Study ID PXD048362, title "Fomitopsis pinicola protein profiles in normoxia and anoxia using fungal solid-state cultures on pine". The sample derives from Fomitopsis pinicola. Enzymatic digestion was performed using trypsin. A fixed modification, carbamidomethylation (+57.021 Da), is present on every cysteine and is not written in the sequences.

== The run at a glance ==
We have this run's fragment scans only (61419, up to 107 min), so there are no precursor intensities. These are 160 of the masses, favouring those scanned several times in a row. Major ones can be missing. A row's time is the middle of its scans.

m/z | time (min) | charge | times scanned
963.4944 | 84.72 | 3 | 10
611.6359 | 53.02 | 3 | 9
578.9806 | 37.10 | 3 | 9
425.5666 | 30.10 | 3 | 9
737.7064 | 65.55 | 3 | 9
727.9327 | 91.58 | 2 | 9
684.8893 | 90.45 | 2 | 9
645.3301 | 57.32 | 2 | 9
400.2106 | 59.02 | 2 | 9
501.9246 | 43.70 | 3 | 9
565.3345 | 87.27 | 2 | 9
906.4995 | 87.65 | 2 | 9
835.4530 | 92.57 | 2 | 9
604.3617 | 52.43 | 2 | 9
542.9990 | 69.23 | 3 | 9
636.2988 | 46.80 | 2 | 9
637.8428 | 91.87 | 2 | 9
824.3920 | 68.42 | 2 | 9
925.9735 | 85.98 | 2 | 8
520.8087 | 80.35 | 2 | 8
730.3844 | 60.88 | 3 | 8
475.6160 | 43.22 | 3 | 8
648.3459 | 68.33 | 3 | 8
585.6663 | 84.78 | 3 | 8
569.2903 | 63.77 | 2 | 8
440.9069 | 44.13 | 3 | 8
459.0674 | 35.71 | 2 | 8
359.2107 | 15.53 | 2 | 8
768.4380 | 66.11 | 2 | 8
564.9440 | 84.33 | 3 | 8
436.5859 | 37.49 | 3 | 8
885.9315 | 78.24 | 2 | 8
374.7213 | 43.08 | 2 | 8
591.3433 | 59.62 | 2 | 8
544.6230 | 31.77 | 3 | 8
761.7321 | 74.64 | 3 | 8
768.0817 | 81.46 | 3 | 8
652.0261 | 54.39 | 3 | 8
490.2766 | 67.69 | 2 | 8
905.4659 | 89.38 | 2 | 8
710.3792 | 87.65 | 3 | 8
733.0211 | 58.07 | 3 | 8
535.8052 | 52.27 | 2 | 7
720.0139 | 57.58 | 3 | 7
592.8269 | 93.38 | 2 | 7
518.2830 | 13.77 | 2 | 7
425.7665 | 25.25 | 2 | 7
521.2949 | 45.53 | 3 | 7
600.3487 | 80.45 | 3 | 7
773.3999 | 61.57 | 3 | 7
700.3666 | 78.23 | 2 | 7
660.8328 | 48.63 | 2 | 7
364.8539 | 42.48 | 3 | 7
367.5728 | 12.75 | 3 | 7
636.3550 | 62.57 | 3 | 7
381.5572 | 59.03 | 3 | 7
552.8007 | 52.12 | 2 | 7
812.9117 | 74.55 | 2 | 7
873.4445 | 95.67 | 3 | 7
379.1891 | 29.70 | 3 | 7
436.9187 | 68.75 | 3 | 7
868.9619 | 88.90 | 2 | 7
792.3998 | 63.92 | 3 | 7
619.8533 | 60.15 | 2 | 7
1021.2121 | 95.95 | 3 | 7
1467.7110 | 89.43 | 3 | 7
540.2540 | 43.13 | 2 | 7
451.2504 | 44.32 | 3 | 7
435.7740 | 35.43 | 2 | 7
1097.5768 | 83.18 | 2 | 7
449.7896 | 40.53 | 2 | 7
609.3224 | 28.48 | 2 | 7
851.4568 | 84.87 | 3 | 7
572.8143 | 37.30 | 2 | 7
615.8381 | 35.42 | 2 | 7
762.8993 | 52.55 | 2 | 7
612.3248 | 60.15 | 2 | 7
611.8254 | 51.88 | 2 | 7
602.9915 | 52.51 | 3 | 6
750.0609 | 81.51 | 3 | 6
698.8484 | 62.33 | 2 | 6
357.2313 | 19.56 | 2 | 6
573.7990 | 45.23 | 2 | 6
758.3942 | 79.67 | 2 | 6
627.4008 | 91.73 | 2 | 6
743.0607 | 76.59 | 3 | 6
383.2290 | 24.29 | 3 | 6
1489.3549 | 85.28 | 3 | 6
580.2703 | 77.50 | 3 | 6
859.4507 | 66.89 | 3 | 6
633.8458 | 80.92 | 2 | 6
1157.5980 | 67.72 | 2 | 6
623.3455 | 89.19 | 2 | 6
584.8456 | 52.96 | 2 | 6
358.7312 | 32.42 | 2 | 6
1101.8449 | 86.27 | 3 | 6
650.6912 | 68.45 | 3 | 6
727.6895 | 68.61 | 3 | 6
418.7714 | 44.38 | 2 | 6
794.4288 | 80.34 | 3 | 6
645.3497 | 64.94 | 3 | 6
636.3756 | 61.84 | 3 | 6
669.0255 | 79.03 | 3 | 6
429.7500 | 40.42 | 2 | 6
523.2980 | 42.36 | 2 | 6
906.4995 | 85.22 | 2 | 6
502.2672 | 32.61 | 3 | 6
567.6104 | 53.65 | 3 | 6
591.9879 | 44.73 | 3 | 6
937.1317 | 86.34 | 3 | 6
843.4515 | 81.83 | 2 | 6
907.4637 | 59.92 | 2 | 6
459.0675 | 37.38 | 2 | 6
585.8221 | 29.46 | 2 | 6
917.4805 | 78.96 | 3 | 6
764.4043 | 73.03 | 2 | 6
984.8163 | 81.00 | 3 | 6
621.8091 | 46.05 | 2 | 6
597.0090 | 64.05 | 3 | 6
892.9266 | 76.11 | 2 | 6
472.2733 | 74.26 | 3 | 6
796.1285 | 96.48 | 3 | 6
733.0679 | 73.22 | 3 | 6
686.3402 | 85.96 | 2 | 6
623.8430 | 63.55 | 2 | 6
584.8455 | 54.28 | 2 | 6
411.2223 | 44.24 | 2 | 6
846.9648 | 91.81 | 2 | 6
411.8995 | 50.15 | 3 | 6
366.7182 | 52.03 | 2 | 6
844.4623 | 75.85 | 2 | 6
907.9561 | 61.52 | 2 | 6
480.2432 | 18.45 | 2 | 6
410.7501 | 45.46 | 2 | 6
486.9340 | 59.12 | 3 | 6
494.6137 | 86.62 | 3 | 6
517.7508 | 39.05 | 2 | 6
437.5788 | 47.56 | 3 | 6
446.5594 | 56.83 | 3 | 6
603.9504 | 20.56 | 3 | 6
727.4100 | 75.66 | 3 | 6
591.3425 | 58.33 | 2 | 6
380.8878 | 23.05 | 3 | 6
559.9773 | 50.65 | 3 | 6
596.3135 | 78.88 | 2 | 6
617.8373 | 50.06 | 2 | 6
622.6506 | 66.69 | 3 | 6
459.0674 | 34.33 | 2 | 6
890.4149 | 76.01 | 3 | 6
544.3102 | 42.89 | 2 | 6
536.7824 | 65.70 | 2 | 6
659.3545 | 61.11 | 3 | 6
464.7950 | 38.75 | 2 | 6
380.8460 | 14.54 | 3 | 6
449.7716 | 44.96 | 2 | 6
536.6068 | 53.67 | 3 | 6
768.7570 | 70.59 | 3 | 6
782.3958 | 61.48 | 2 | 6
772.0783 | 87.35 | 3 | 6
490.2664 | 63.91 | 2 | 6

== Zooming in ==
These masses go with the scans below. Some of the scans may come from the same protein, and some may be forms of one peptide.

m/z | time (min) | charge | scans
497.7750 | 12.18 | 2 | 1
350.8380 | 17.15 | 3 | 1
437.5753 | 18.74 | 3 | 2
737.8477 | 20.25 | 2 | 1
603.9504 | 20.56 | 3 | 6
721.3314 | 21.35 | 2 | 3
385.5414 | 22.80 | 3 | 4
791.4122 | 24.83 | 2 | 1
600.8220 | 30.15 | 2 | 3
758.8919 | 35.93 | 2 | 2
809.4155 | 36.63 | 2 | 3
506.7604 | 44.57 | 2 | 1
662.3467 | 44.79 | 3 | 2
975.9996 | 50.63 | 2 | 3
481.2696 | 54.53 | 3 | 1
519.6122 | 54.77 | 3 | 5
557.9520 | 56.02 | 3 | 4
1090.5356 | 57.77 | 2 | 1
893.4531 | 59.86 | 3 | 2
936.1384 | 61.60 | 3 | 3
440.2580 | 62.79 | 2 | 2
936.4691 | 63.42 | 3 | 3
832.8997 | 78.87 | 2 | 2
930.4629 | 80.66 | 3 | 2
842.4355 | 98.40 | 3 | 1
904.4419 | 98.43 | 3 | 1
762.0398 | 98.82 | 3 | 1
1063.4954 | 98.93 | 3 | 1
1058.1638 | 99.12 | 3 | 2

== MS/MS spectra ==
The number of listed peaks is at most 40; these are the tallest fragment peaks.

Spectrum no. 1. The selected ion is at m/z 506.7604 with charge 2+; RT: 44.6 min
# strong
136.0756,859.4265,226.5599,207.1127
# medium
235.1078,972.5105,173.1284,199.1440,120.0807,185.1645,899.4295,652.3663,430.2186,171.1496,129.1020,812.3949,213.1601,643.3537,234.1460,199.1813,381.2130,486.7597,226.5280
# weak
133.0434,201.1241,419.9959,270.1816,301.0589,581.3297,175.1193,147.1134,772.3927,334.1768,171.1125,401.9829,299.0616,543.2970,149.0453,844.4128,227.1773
Fragment annotation:
y1+ 147.1134
y2+ 234.1460
y3+ 381.2130
y5+ 581.3297
y6+ 652.3663
y7+ 812.3949
y8+ 899.4295
b2+ 201.1241
y1-H2O+ 129.1020
a2+ 173.1284
imm. F 120.0807
imm. C(cam) 133.0434
Ranking:
#1 LSCASIFSK 0.50
#2 LSCASLFSK 0.50
I/L variants: identical fragment masses.

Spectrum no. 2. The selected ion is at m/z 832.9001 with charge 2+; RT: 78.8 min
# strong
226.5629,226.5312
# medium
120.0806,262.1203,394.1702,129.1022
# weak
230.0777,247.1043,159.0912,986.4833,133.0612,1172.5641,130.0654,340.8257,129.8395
Fragment annotation:
y1+ 133.0612
y2+ 247.1043
y3+ 394.1702
b9+ 986.4833
b10+ 1172.5641
y2-NH3+ 230.0777
imm. F 120.0806
imm. W 159.0912
Ranking:
#1 IKTDEGNLDWVFNN 0.90

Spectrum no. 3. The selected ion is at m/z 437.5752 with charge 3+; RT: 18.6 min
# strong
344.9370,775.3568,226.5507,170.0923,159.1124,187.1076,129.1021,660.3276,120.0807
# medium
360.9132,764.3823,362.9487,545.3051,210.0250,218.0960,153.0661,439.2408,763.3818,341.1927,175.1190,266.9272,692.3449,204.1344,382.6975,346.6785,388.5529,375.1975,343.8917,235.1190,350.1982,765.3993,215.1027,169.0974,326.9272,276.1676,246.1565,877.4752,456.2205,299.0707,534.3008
Fragment annotation:
y1+ 175.1190
y9+++ 388.5529
imm. F 120.0807
Ranking:
#1 FPHFIHTQKR 0.60
Probably co-isolated: VDDGLEAR (2+, m/z 437.72): b2+ 215.1027, y2+ 246.1565, y3+ 375.1975, y5+ 545.3051, y6+ 660.3276, y7+ 775.3568

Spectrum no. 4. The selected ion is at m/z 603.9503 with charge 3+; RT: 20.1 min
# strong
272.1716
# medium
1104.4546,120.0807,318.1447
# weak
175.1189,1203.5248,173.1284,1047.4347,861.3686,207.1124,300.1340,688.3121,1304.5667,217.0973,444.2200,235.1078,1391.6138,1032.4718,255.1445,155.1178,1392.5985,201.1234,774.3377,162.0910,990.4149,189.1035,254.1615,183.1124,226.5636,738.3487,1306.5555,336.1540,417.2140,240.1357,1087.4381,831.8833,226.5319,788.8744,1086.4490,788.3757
Fragment annotation:
y1+ 175.1189
y2+ 272.1716
y14++ 688.3121
y16++ 788.3757
y17++ 831.8833
b2+ 235.1078
b3+ 336.1540
y2-H2O+ 254.1615
y2-NH3+ 255.1445
b2-H2O+ 217.0973
b3-H2O+ 318.1447
b4-H2O+ 417.2140
a2+ 207.1124
internal-TV-CO 173.1284
internal-TV-H2O 183.1124
internal-TV 201.1234
internal-DTAR 444.2200
imm. F 120.0807
y16++ 13C 788.8744
Ranking:
#1 FSTVGGESGSADTARDPR 0.90

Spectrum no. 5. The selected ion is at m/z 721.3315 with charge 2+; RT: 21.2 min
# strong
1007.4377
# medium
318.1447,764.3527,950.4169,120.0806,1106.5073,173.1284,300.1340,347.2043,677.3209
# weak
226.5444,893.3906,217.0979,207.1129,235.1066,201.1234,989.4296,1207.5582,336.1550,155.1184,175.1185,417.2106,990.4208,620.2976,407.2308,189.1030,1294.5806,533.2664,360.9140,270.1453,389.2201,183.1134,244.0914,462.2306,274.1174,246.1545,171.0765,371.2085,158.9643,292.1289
Compared with scan 4, this peptide measures about 368.18 Da lighter. Shared peaks include that scan's b2+, b3+ and y1+.
Fragment annotation:
y1+ 175.1185
y2+ 246.1545
y3+ 347.2043
y4+ 462.2306
y5+ 533.2664
y6+ 620.2976
y7+ 677.3209
y8+ 764.3527
y9+ 893.3906
y10+ 950.4169
y11+ 1007.4377
y12+ 1106.5073
y13+ 1207.5582
y14+ 1294.5806
b2+ 235.1066
b3+ 336.1550
y11-H2O+ 989.4296
y11-NH3+ 990.4208
b2-H2O+ 217.0979
b3-H2O+ 318.1447
b4-H2O+ 417.2106
a2+ 207.1129
internal-TV-CO 173.1284
internal-TV-H2O 183.1134
internal-TV 201.1234
internal-GGE 244.0914
imm. F 120.0806
Ranking:
#1 FSTVGGESGSADTAR 0.99

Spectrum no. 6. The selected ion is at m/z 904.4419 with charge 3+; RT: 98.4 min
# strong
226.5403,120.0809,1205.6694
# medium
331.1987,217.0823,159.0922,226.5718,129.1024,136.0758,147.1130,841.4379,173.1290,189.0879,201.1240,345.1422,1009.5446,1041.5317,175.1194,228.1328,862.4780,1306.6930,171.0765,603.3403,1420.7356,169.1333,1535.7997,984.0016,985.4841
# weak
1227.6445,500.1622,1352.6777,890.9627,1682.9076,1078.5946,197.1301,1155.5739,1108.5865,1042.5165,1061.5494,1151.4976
Fragment annotation:
y1+ 147.1130
y3+ 331.1987
y7+ 862.4780
y8+ 1009.5446
y10+ 1205.6694
y10++ 603.3403
y11+ 1306.6930
y12+ 1420.7356
y14++ 841.4379
y15++ 890.9627
y16++ 984.0016
y17++ 1041.5317
b2+ 217.0823
y1-H2O+ 129.1024
b5-NH3+ 500.1622
a2+ 189.0879
internal-PV-CO 169.1333
internal-PV 197.1301
internal-NL 228.1328
imm. F 120.0809
imm. W 159.0922
Ranking:
#1 TDEGNLDWVFNNTPVFFIRDPSK 0.99

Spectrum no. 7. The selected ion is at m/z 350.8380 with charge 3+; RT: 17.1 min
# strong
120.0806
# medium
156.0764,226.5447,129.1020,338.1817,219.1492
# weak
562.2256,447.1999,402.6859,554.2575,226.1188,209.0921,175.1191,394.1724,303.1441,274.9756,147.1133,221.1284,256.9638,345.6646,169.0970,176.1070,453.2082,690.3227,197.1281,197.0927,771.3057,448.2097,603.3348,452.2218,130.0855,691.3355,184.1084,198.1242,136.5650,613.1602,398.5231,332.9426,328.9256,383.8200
Fragment annotation:
y1+ 156.0764
y2+ 303.1441
y4+ 447.1999
y5+ 562.2256
y6+ 690.3227
y6++ 345.6646
y7++ 402.6859
y8++ 452.2218
y7-NH3++ 394.1724
a2+ 219.1492
imm. F 120.0806
Ranking:
#1 FVNKDGSFH 0.99

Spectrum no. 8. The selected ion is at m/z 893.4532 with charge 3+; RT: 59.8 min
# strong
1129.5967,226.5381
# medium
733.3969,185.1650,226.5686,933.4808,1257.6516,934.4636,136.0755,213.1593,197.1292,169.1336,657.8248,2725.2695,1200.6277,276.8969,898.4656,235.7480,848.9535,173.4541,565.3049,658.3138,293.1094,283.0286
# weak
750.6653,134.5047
Fragment annotation:
y6+ 733.3969
y8+ 933.4808
y10+ 1129.5967
y10++ 565.3049
y11+ 1200.6277
y12+ 1257.6516
b2+ 213.1593
b9+ 898.4656
a2+ 185.1650
internal-PV-CO 169.1336
internal-PV 197.1292
imm. Y 136.0755
Ranking:
#1 VIASQDNAVYTTSAGAPVAEPYAVQR 0.90

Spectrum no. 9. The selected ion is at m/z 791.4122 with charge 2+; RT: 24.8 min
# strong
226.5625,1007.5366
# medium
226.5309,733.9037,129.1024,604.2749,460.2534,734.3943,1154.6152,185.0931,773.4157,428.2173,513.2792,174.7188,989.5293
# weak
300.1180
Fragment annotation:
y4+ 513.2792
y6+ 773.4157
y8+ 1007.5366
y9+ 1154.6152
y12++ 733.9037
b3+ 300.1180
b4+ 428.2173
y1-H2O+ 129.1024
y8-H2O+ 989.5293
a2+ 185.0931
internal-PSKF 460.2534
Ranking:
#1 DPSKFPHFIHTQK 0.99

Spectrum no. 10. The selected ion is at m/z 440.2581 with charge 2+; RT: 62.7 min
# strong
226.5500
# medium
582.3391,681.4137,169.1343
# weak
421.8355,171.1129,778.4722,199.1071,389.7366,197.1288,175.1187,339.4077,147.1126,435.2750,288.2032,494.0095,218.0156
Fragment annotation:
y1+ 175.1187
y2+ 288.2032
y3+ 435.2750
y4+ 582.3391
y5+ 681.4137
y6+ 778.4722
y6++ 389.7366
b2+ 199.1071
a2+ 171.1129
Ranking:
#1 TPVFFIR 0.99

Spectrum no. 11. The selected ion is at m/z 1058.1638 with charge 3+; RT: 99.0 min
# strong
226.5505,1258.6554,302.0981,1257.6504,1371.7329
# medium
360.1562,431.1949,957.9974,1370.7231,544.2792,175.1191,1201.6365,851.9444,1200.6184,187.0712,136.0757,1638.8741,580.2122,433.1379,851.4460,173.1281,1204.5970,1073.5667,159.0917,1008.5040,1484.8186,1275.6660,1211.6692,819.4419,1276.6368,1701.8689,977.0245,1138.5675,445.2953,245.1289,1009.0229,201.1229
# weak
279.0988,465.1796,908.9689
Fragment annotation:
y1+ 175.1191
y10+ 1275.6660
y14+ 1701.8689
y14++ 851.4460
y17++ 1008.5040
b2+ 187.0712
b3+ 302.0981
b4+ 433.1379
b5+ 580.2122
y3-NH3+ 360.1562
y10-H2O+ 1257.6504
y11-H2O+ 1370.7231
y11-NH3+ 1371.7329
y14-CH4SO++ 819.4419
internal-LS-CO 173.1281
internal-LS 201.1229
internal-DY 279.0988
internal-WDY 465.1796
imm. Y 136.0757
imm. W 159.0917
y14++ 13C 851.9444
y10-H2O+ 13C 1258.6554
Ranking:
#1 DADMFWDYLSLNPESIHQIM[+15.9949]ILFSDR 0.90

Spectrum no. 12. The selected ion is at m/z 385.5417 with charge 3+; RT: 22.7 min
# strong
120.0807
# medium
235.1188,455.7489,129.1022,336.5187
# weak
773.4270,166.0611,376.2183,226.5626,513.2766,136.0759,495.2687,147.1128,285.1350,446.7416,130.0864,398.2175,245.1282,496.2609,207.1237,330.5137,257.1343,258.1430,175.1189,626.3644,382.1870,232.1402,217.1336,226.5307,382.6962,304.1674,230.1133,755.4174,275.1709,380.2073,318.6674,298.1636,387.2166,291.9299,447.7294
Fragment annotation:
y1+ 147.1128
y2+ 275.1709
y3+ 376.2183
y4+ 513.2766
y5+ 626.3644
y6+ 773.4270
y6++ 387.2166
y7++ 455.7489
y7+++ 304.1674
y8+++ 336.5187
b2+ 245.1282
b3+ 382.1870
y1-H2O+ 129.1022
y1-NH3+ 130.0864
y2-NH3+ 258.1430
y4-H2O+ 495.2687
y6-H2O+ 755.4174
y7-H2O++ 446.7416
a2+ 217.1336
internal-PH-CO 207.1237
internal-TQ 230.1133
internal-PH 235.1188
internal-HF 285.1350
internal-HFI 398.2175
imm. F 120.0807
Ranking:
#1 FPHFIHTQK 0.99

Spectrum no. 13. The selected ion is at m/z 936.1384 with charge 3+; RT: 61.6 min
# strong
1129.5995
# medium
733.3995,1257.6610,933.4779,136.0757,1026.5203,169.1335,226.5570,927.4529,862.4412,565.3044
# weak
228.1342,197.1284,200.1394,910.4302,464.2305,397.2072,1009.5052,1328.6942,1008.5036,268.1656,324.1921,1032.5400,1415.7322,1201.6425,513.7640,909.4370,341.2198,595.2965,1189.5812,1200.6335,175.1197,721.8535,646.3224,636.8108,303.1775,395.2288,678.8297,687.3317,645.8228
Compared with scan 8, this peptide measures about 128.06 Da heavier. Recurring here: that scan's y6+, y8+, y10+, y10++, y11+ and y12+. Shifted by that mass: that scan's b2+ to 341.2198 (b3+ here), b9+ to 1026.5203 (b10+ here).
Fragment annotation:
y1+ 175.1197
y2+ 303.1775
y6+ 733.3995
y7+ 862.4412
y8+ 933.4779
y9+ 1032.5400
y10+ 1129.5995
y10++ 565.3044
y11+ 1200.6335
y12+ 1257.6610
y13+ 1328.6942
y14+ 1415.7322
b2+ 228.1342
b3+ 341.2198
b9+ 927.4529
b10+ 1026.5203
b11+ 1189.5812
b3-NH3+ 324.1921
b4-NH3+ 395.2288
b9-H2O+ 909.4370
b9-NH3+ 910.4302
b10-H2O+ 1008.5036
a2+ 200.1394
internal-PV-CO 169.1335
internal-PV 197.1284
internal-APV 268.1656
internal-PVAE 397.2072
imm. Y 136.0757
b10-H2O+ 13C 1009.5052
y11+ 13C 1201.6425
Ranking:
#1 QVIASQDNAVYTTSAGAPVAEPYAVQR 0.99

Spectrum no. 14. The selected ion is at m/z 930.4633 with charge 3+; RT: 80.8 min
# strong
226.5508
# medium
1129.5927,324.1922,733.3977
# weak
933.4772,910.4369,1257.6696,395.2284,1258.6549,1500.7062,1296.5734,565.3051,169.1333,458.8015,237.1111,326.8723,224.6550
Against scan 13, the neutral mass is about 17.03 Da lighter. Shared peaks include scan 13's y6+, y8+, y10+, y10++ and y12+. Moved by the same mass: scan 13's b3+ to 324.1922, b9+ to 910.4369.
Fragment annotation:
y6+ 733.3977
y8+ 933.4772
y10+ 1129.5927
y10++ 565.3051
y12+ 1257.6696
b3+ 324.1922
b4+ 395.2284
b9+ 910.4369
Ranking:
#1 [-17.0265]-QVIASQDNAVYTTSAGAPVAEPYAVQR 0.90

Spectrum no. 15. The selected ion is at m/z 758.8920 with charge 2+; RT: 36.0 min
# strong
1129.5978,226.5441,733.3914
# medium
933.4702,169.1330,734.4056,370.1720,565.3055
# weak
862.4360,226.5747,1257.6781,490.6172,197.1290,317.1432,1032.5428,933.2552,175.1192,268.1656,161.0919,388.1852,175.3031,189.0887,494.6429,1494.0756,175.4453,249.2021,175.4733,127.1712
Relative to scan 8, this peptide measures about 1161.57 Da lighter. Recurring here: scan 8's y6+, y8+, y10+, y10++ and y12+.
Fragment annotation:
y1+ 175.1192
y6+ 733.3914
y7+ 862.4360
y8+ 933.4702
y9+ 1032.5428
y10+ 1129.5978
y10++ 565.3055
y12+ 1257.6781
b2+ 189.0887
b4+ 317.1432
b5+ 388.1852
b5-H2O+ 370.1720
a2+ 161.0919
internal-PV-CO 169.1330
internal-PV 197.1290
internal-APV 268.1656
Ranking:
#1 TSAGAPVAEPYAVQR 0.99

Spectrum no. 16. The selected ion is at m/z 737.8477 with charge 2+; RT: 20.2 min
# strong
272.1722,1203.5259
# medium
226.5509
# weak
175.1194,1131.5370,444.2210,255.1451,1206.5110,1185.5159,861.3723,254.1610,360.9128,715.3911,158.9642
Fragment annotation:
y1+ 175.1194
y2+ 272.1722
y6+ 715.3911
b13+ 1203.5259
y2-H2O+ 254.1610
y2-NH3+ 255.1451
b13-H2O+ 1185.5159
internal-DTAR 444.2210
Ranking:
#1 VGGESGSADTARDPR 0.90

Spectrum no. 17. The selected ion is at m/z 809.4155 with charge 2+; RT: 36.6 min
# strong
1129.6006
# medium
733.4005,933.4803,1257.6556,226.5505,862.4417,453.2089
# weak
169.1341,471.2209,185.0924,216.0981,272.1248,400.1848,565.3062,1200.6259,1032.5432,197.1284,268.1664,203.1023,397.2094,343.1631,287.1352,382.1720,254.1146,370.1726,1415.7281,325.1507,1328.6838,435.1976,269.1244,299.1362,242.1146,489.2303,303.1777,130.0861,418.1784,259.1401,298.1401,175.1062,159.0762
Relative to scan 15, the neutral mass is about 101.05 Da heavier. Shared peaks include scan 15's y6+, y7+, y8+, y9+, y10+, y10++ and y12+. Shifted by that mass: that scan's b5+ to 489.2303 (b6+ here).
Fragment annotation:
y2+ 303.1777
y6+ 733.4005
y7+ 862.4417
y8+ 933.4803
y9+ 1032.5432
y10+ 1129.6006
y10++ 565.3062
y11+ 1200.6259
y12+ 1257.6556
y13+ 1328.6838
y14+ 1415.7281
b2+ 203.1023
b6+ 489.2303
b2-H2O+ 185.0924
b3-H2O+ 272.1248
b4-H2O+ 343.1631
b5-H2O+ 400.1848
b6-H2O+ 471.2209
a2+ 175.1062
internal-SA 159.0762
internal-PV-CO 169.1341
internal-PV 197.1284
internal-SAG 216.0981
internal-APV 268.1664
internal-SAGA 287.1352
internal-AEP 298.1401
internal-PVAE 397.2094
Ranking:
#1 TTSAGAPVAEPYAVQR 0.99

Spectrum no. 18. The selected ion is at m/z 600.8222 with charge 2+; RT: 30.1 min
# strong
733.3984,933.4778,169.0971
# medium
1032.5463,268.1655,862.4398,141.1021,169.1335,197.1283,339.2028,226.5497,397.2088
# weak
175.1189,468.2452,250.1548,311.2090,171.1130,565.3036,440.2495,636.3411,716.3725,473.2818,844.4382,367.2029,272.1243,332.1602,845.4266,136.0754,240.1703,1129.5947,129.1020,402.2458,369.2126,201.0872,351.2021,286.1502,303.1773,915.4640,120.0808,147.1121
Compared with scan 15, the neutral mass is about 316.14 Da lighter. The peaks in common include that scan's y1+, y6+, y7+, y8+, y9+ and y10+.
Fragment annotation:
y1+ 175.1189
y2+ 303.1773
y3+ 402.2458
y4+ 473.2818
y5+ 636.3411
y6+ 733.3984
y6++ 367.2029
y7+ 862.4398
y8+ 933.4778
y9+ 1032.5463
y10+ 1129.5947
b2+ 169.0971
b3+ 268.1655
b4+ 339.2028
b5+ 468.2452
y2-NH3+ 286.1502
y6-NH3+ 716.3725
y7-H2O+ 844.4382
y8-H2O+ 915.4640
b3-H2O+ 250.1548
a2+ 141.1021
a3+ 240.1703
a4+ 311.2090
a5+ 440.2495
internal-PV-CO 169.1335
internal-VA 171.1130
internal-PV 197.1283
internal-AE 201.0872
internal-PYA 332.1602
internal-PVAE 397.2088
imm. Y 136.0754
Ranking:
#1 APVAEPYAVQR 0.99

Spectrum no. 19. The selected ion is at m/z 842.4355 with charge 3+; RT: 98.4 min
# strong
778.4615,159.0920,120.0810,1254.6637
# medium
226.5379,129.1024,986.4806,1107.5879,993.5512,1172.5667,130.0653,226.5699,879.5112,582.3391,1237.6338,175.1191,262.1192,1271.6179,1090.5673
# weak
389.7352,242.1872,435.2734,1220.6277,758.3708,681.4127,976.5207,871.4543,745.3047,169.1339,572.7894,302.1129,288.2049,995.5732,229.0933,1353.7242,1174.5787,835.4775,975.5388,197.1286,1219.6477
Against scan 2, the neutral mass is about 860.50 Da heavier. Shared peaks include scan 2's b9+ and b10+. Moved by the same mass: scan 2's y1+ to 993.5512 (y8+ here), y2+ to 1107.5879 (y9+ here), y3+ to 1254.6637 (y10+ here).
Fragment annotation:
y1+ 175.1191
y2+ 288.2049
y3+ 435.2734
y4+ 582.3391
y5+ 681.4127
y6+ 778.4615
y6++ 389.7352
y7+ 879.5112
y8+ 993.5512
y9+ 1107.5879
y10+ 1254.6637
y11+ 1353.7242
b2+ 242.1872
b7+ 758.3708
b8+ 871.4543
b9+ 986.4806
b10+ 1172.5667
b11+ 1271.6179
y8-H2O+ 975.5388
y8-NH3+ 976.5207
y9-NH3+ 1090.5673
y10-NH3+ 1237.6338
internal-PV-CO 169.1339
internal-PV 197.1286
internal-NN 229.0933
internal-FN 262.1192
internal-DW 302.1129
imm. F 120.0810
imm. W 159.0920
Ranking:
#1 IKTDEGNLDWVFNNTPVFFIR 0.99

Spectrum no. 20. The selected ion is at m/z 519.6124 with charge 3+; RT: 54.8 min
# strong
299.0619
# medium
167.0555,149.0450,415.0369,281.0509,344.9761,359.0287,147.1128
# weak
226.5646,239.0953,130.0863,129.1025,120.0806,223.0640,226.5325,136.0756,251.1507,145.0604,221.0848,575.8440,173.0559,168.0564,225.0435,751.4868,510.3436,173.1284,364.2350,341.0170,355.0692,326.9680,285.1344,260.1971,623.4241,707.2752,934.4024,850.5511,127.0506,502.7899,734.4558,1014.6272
Fragment annotation:
y1+ 147.1128
y2+ 260.1971
y4+ 510.3436
y5+ 623.4241
y6+ 751.4868
y7+ 850.5511
y9++ 575.8440
b2+ 173.0559
b6+ 707.2752
b8+ 934.4024
y1-H2O+ 129.1025
y1-NH3+ 130.0863
y6-NH3+ 734.4558
a2+ 145.0604
imm. F 120.0806
imm. Y 136.0756
Ranking:
#1 DGSFHYVQIHLIK 0.99

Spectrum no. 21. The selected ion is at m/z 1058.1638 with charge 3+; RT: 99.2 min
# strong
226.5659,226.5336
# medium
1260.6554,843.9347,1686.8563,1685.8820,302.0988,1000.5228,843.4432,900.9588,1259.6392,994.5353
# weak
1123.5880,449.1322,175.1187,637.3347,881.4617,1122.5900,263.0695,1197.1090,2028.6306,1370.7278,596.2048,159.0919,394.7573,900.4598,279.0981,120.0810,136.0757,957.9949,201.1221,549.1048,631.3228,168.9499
Fragment annotation:
y1+ 175.1187
y5+ 637.3347
y7+ 881.4617
y8+ 994.5353
y9+ 1122.5900
y10+ 1259.6392
y14+ 1685.8820
y14++ 843.4432
y15++ 900.4598
y17++ 1000.5228
b3+ 302.0988
b4+ 449.1322
b5+ 596.2048
imm. F 120.0810
imm. Y 136.0757
imm. W 159.0919
y15++ 13C 900.9588
y9+ 13C 1123.5880
Ranking:
#1 DADM[+15.9949]FWDYLSLNPESIHQIMILFSDR 0.90

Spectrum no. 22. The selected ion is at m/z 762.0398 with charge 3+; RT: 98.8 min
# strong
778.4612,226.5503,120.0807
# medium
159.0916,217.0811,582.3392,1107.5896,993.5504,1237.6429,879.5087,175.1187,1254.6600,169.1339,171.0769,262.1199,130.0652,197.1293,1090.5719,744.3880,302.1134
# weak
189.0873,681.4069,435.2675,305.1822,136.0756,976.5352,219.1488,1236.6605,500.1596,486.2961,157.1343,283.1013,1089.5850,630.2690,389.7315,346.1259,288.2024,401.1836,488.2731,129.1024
Compared with scan 19, the neutral mass is about 241.19 Da lighter. Recurring here: scan 19's y4+, y5+, y6+, y6++, y7+, y8+, y9+ and y10+. Moved by the same mass: scan 19's b8+ to 630.2690 (b6+ here).
Fragment annotation:
y1+ 175.1187
y2+ 288.2024
y3+ 435.2675
y4+ 582.3392
y5+ 681.4069
y6+ 778.4612
y6++ 389.7315
y7+ 879.5087
y8+ 993.5504
y9+ 1107.5896
y10+ 1254.6600
b2+ 217.0811
b3+ 346.1259
b6+ 630.2690
y8-NH3+ 976.5352
y8-H2O++ 488.2731
y9-H2O+ 1089.5850
y9-NH3+ 1090.5719
y10-H2O+ 1236.6605
y10-NH3+ 1237.6429
b5-NH3+ 500.1596
a2+ 189.0873
internal-PV-CO 169.1339
internal-PV 197.1293
internal-FN 262.1199
internal-DW 302.1134
internal-DWV 401.1836
imm. F 120.0807
imm. W 159.0916
Ranking:
#1 TDEGNLDWVFNNTPVFFIR 0.99

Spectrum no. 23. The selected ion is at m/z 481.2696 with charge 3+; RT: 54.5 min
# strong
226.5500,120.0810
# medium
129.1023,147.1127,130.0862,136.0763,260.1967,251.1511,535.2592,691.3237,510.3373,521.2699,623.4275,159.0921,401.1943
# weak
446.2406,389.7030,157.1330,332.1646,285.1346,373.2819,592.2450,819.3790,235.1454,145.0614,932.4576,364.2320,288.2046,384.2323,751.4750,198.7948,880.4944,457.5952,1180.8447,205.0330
Compared with scan 20, the neutral mass is about 115.03 Da lighter. Shared peaks include that scan's y1+, y2+, y4+, y5+ and y6+. Moved by the same mass: that scan's b6+ to 592.2450 (b5+ here), b8+ to 819.3790 (b7+ here).
Fragment annotation:
y1+ 147.1127
y2+ 260.1967
y3+ 373.2819
y4+ 510.3373
y5+ 623.4275
y6+ 751.4750
b2+ 145.0614
b5+ 592.2450
b6+ 691.3237
b7+ 819.3790
b8+ 932.4576
b9++ 535.2592
y1-H2O+ 129.1023
y1-NH3+ 130.0862
b7-H2O++ 401.1943
internal-IH 251.1511
internal-FH 285.1346
internal-IHL 364.2320
imm. F 120.0810
imm. Y 136.0763
Ranking:
#1 GSFHYVQIHLIK 0.99

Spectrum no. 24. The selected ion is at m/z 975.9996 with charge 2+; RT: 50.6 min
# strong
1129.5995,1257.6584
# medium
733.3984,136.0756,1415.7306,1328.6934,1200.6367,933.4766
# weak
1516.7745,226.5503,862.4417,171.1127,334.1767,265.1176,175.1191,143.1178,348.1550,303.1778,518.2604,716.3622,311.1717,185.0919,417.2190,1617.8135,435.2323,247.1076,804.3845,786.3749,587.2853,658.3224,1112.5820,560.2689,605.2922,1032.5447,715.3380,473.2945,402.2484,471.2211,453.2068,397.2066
Compared with scan 17, the neutral mass is about 333.17 Da heavier. Shared peaks include that scan's y7+, y8+, y9+, y10+, y11+, y12+, y13+ and y14+.
Fragment annotation:
y1+ 175.1191
y2+ 303.1778
y3+ 402.2484
y6+ 733.3984
y7+ 862.4417
y8+ 933.4766
y9+ 1032.5447
y10+ 1129.5995
y11+ 1200.6367
y12+ 1257.6584
y13+ 1328.6934
y14+ 1415.7306
y15+ 1516.7745
y16+ 1617.8135
b2+ 171.1127
b3+ 334.1767
y10-NH3+ 1112.5820
b5-H2O+ 518.2604
b6-H2O+ 605.2922
b9-H2O+ 804.3845
a2+ 143.1178
internal-YT-H2O 247.1076
internal-YT 265.1176
internal-PVAE 397.2066
imm. Y 136.0756
Ranking:
#1 AVYTTSAGAPVAEPYAVQR 0.99

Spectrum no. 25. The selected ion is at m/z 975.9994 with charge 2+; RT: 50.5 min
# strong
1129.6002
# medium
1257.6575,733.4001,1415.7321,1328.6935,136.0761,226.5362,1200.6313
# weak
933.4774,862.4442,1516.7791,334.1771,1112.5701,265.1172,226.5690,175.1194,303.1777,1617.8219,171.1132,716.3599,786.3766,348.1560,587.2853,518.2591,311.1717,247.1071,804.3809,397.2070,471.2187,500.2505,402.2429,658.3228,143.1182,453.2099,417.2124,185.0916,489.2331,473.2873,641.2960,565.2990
The same precursor as scan 24 and at about the same time. The peaks in common include scan 24's y8+, y10+, y11+, y12+, y13+, y14+, y15+ and y16+.
Fragment annotation:
y1+ 175.1194
y2+ 303.1777
y3+ 402.2429
y4+ 473.2873
y6+ 733.4001
y7+ 862.4442
y8+ 933.4774
y10+ 1129.6002
y10++ 565.2990
y11+ 1200.6313
y12+ 1257.6575
y13+ 1328.6935
y14+ 1415.7321
y15+ 1516.7791
y16+ 1617.8219
b2+ 171.1132
b3+ 334.1771
y10-NH3+ 1112.5701
b4-H2O+ 417.2124
b5-H2O+ 518.2591
b9-H2O+ 804.3809
a2+ 143.1182
internal-YT-H2O 247.1071
internal-YT 265.1172
internal-PVAE 397.2070
imm. Y 136.0761
Ranking:
#1 AVYTTSAGAPVAEPYAVQR 0.99

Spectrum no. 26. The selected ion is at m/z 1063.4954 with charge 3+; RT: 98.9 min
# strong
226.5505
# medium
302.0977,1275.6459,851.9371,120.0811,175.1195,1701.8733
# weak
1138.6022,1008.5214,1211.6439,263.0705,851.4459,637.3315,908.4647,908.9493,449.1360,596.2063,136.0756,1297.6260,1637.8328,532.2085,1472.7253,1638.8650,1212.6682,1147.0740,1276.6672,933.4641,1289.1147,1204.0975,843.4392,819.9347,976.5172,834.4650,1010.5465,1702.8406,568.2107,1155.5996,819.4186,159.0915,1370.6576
Relative to scan 11, this peptide measures about 15.99 Da heavier. Shared peaks include scan 11's b3+, y1+, y10+, y14+, y14++ and y17++. Moved by the same mass: that scan's b4+ to 449.1360, b5+ to 596.2063.
Fragment annotation:
y1+ 175.1195
y5+ 637.3315
y8+ 1010.5465
y9+ 1138.6022
y10+ 1275.6459
y14+ 1701.8733
y14++ 851.4459
y15++ 908.4647
y17++ 1008.5214
y20++ 1204.0975
y22++ 1370.6576
b3+ 302.0977
b4+ 449.1360
b5+ 596.2063
y17-CH4SO++ 976.5172
b5-CH4SO+ 532.2085
a5+ 568.2107
imm. F 120.0811
imm. Y 136.0756
imm. W 159.0915
Ranking:
#1 DADM[+15.9949]FWDYLSLNPESIHQIM[+15.9949]ILFSDR 0.90

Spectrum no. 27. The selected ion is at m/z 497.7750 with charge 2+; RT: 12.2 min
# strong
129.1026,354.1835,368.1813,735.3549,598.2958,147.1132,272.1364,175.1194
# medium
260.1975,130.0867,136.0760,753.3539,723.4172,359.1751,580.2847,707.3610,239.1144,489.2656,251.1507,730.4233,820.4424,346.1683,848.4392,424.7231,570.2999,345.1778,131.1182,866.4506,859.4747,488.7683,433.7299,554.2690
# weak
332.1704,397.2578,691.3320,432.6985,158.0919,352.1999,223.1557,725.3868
Fragment annotation:
y1+ 147.1132
y2+ 260.1975
y3+ 397.2578
y6+ 723.4172
b2+ 272.1364
b5+ 598.2958
b6+ 735.3549
b6++ 368.1813
b7+ 848.4392
b7++ 424.7231
y1-H2O+ 129.1026
y1-NH3+ 130.0867
b5-H2O+ 580.2847
b6-H2O++ 359.1751
a5+ 570.2999
a6+ 707.3610
a7+ 820.4424
precursor-H2O++ 488.7683
precursor-NH3++ 489.2656
internal-HL-CO 223.1557
internal-TH 239.1144
internal-HL 251.1507
internal-THL 352.1999
Ranking:
#1 RDPQTHLK 0.95

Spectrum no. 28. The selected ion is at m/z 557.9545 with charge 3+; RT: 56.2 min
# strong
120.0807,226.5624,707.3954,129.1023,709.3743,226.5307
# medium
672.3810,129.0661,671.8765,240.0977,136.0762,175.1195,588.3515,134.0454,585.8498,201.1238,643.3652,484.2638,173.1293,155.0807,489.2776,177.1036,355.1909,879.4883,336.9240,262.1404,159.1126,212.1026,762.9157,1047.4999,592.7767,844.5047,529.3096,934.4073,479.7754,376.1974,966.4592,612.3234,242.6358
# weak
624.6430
Fragment annotation:
y1+ 134.0454
y2+ 262.1404
b8+ 934.4073
b9+ 1047.4999
b10++ 592.7767
imm. F 120.0807
imm. Y 136.0762
Ranking:
#1 DGSFHYVQIHLIKD 0.65

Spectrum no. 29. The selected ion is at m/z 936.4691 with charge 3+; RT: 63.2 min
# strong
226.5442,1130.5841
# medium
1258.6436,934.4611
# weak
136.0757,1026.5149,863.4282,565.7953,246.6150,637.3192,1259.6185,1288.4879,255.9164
Relative to scan 13, the neutral mass is about 0.99 Da heavier. Shared peaks include that scan's b10+. Moved by the same mass, divided by the ion's charge: that scan's y7+ to 863.4282, y8+ to 934.4611, y10+ to 1130.5841, y10++ to 565.7953, y12+ to 1258.6436.
Fragment annotation:
y7+ 863.4282
y8+ 934.4611
y10+ 1130.5841
y10++ 565.7953
y12+ 1258.6436
b10+ 1026.5149
imm. Y 136.0757
Ranking:
#1 QVIASQDNAVYTTSAGAPVAEPYAVQ[+0.9840]R 0.55

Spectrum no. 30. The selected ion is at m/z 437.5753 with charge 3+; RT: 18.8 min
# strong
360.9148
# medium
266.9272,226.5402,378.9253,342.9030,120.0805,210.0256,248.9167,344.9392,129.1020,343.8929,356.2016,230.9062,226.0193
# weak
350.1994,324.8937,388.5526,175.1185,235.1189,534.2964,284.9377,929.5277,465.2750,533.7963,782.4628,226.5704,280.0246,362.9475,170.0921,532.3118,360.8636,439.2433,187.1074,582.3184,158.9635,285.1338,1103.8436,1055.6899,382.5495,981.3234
Against scan 12, the neutral mass is about 156.10 Da heavier. Moved by the same mass, divided by the ion's charge: that scan's y3+ to 532.3118 (y4+ here), y5+ to 782.4628 (y6+ here), y6+ to 929.5277 (y7+ here), y6++ to 465.2750 (y7++ here), y7++ to 533.7963 (y8++ here).
Fragment annotation:
y1+ 175.1185
y4+ 532.3118
y6+ 782.4628
y7+ 929.5277
y7++ 465.2750
y8++ 533.7963
y8+++ 356.2016
y9++ 582.3184
y9+++ 388.5526
imm. F 120.0805
y8++ 13C 534.2964
Ranking:
#1 FPHFIHTQKR 0.90

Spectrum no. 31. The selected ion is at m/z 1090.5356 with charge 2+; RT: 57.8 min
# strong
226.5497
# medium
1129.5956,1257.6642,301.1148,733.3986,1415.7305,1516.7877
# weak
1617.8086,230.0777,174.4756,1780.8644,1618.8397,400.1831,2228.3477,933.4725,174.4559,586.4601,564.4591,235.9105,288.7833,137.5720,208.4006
Relative to scan 24, the neutral mass is about 229.07 Da heavier. Recurring here: that scan's y6+, y8+, y10+, y12+, y14+, y15+ and y16+. Shifted by that mass: scan 24's b2+ to 400.1831 (b4+ here).
Fragment annotation:
y6+ 733.3986
y8+ 933.4725
y10+ 1129.5956
y12+ 1257.6642
y14+ 1415.7305
y15+ 1516.7877
y16+ 1617.8086
y17+ 1780.8644
b2+ 230.0777
b3+ 301.1148
b4+ 400.1831
Ranking:
#1 DNAVYTTSAGAPVAEPYAVQR 0.99

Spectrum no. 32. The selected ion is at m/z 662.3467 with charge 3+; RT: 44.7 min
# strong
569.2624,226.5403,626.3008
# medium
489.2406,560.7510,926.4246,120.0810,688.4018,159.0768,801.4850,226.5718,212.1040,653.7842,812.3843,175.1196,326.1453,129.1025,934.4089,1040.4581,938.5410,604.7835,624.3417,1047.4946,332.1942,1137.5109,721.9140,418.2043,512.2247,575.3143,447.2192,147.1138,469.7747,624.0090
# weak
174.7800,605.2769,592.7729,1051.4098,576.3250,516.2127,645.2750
Compared with scan 20, the neutral mass is about 428.20 Da heavier. The peaks in common include that scan's b8+ and y1+. Shifted by that mass: scan 20's y2+ to 688.4018 (y7+ here), y4+ to 938.5410 (y9+ here).
Fragment annotation:
y1+ 147.1138
y4+ 332.1942
y5+ 447.2192
y6+ 575.3143
y7+ 688.4018
y8+ 801.4850
y9+ 938.5410
y9++ 469.7747
y17+++ 624.0090
b8+ 934.4089
b9+ 1047.4946
b10++ 592.7729
y1-H2O+ 129.1025
imm. F 120.0810
y17+++ 13C 624.3417
Ranking:
#1 DGSFHYVQIHLIKDGGAK 0.90

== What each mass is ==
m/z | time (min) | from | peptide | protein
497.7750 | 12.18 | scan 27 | RDPQTHLK | Catalase (S8E811)
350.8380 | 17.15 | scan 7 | FVNKDGSFH | Catalase (S8E811)
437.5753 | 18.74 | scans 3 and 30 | FPHFIHTQKR | Catalase (S8E811)
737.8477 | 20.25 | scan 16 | VGGESGSADTARDPR | Catalase (S8E811)
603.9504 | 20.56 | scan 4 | FSTVGGESGSADTARDPR | Catalase (S8E811)
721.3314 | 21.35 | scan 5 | FSTVGGESGSADTAR | Catalase (S8E811)
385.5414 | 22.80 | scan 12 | FPHFIHTQK | Catalase (S8E811)
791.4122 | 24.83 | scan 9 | DPSKFPHFIHTQK | Catalase (S8E811)
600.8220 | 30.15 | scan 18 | APVAEPYAVQR | Catalase (S8E811)
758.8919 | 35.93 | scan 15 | TSAGAPVAEPYAVQR | Catalase (S8E811)
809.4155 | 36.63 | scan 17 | TTSAGAPVAEPYAVQR | Catalase (S8E811)
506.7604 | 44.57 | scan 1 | LSCASIFSK (I or L uncertain) | Catalase (S8E811)
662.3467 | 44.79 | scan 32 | DGSFHYVQIHLIKDGGAK | Catalase (S8E811)
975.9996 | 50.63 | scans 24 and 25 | AVYTTSAGAPVAEPYAVQR | Catalase (S8E811)
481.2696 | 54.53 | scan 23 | GSFHYVQIHLIK | Catalase (S8E811)
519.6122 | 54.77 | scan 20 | DGSFHYVQIHLIK | Catalase (S8E811)
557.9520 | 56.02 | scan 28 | DGSFHYVQIHLIKD (uncertain) | Catalase (S8E811), if the peptide is right
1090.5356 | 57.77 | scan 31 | DNAVYTTSAGAPVAEPYAVQR | Catalase (S8E811)
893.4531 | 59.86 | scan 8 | VIASQDNAVYTTSAGAPVAEPYAVQR | Catalase (S8E811)
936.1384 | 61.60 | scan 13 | QVIASQDNAVYTTSAGAPVAEPYAVQR | Catalase (S8E811)
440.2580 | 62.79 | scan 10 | TPVFFIR | Catalase (S8E811)
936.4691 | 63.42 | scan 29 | QVIASQDNAVYTTSAGAPVAEPYAVQ[+0.9840]R (uncertain) | Catalase (S8E811), if the peptide is right
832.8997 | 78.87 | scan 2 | IKTDEGNLDWVFNN | Catalase (S8E811)
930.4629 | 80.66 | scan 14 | [-17.0265]-QVIASQDNAVYTTSAGAPVAEPYAVQR | Catalase (S8E811)
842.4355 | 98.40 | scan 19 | IKTDEGNLDWVFNNTPVFFIR | Catalase (S8E811)
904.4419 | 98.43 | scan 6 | TDEGNLDWVFNNTPVFFIRDPSK | Catalase (S8E811)
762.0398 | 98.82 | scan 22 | TDEGNLDWVFNNTPVFFIR | Catalase (S8E811)
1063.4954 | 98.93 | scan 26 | DADM[+15.9949]FWDYLSLNPESIHQIM[+15.9949]ILFSDR | Catalase (S8E811)
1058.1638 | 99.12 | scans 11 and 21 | DADM[+15.9949]FWDYLSLNPESIHQIMILFSDR | Catalase (S8E811)

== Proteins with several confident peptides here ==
- Scans 1, 2, 4, 5, 6, 7, 8, 9, 10, 11, 12, 13, 14, 15, 16, 17, 18, 19, 20, 21, 22, 23, 24, 25, 26, 27, 30, 31 and 32: 25 peptides of Catalase (FOMPIDRAFT_1147363, S8E811, Fomitopsis schrenkii). These scans cover residues 5-31, 82-90, 101-118, 124-191 and 210-231 of its 512 residues. Scans 3, 28 and 29 may belong here too.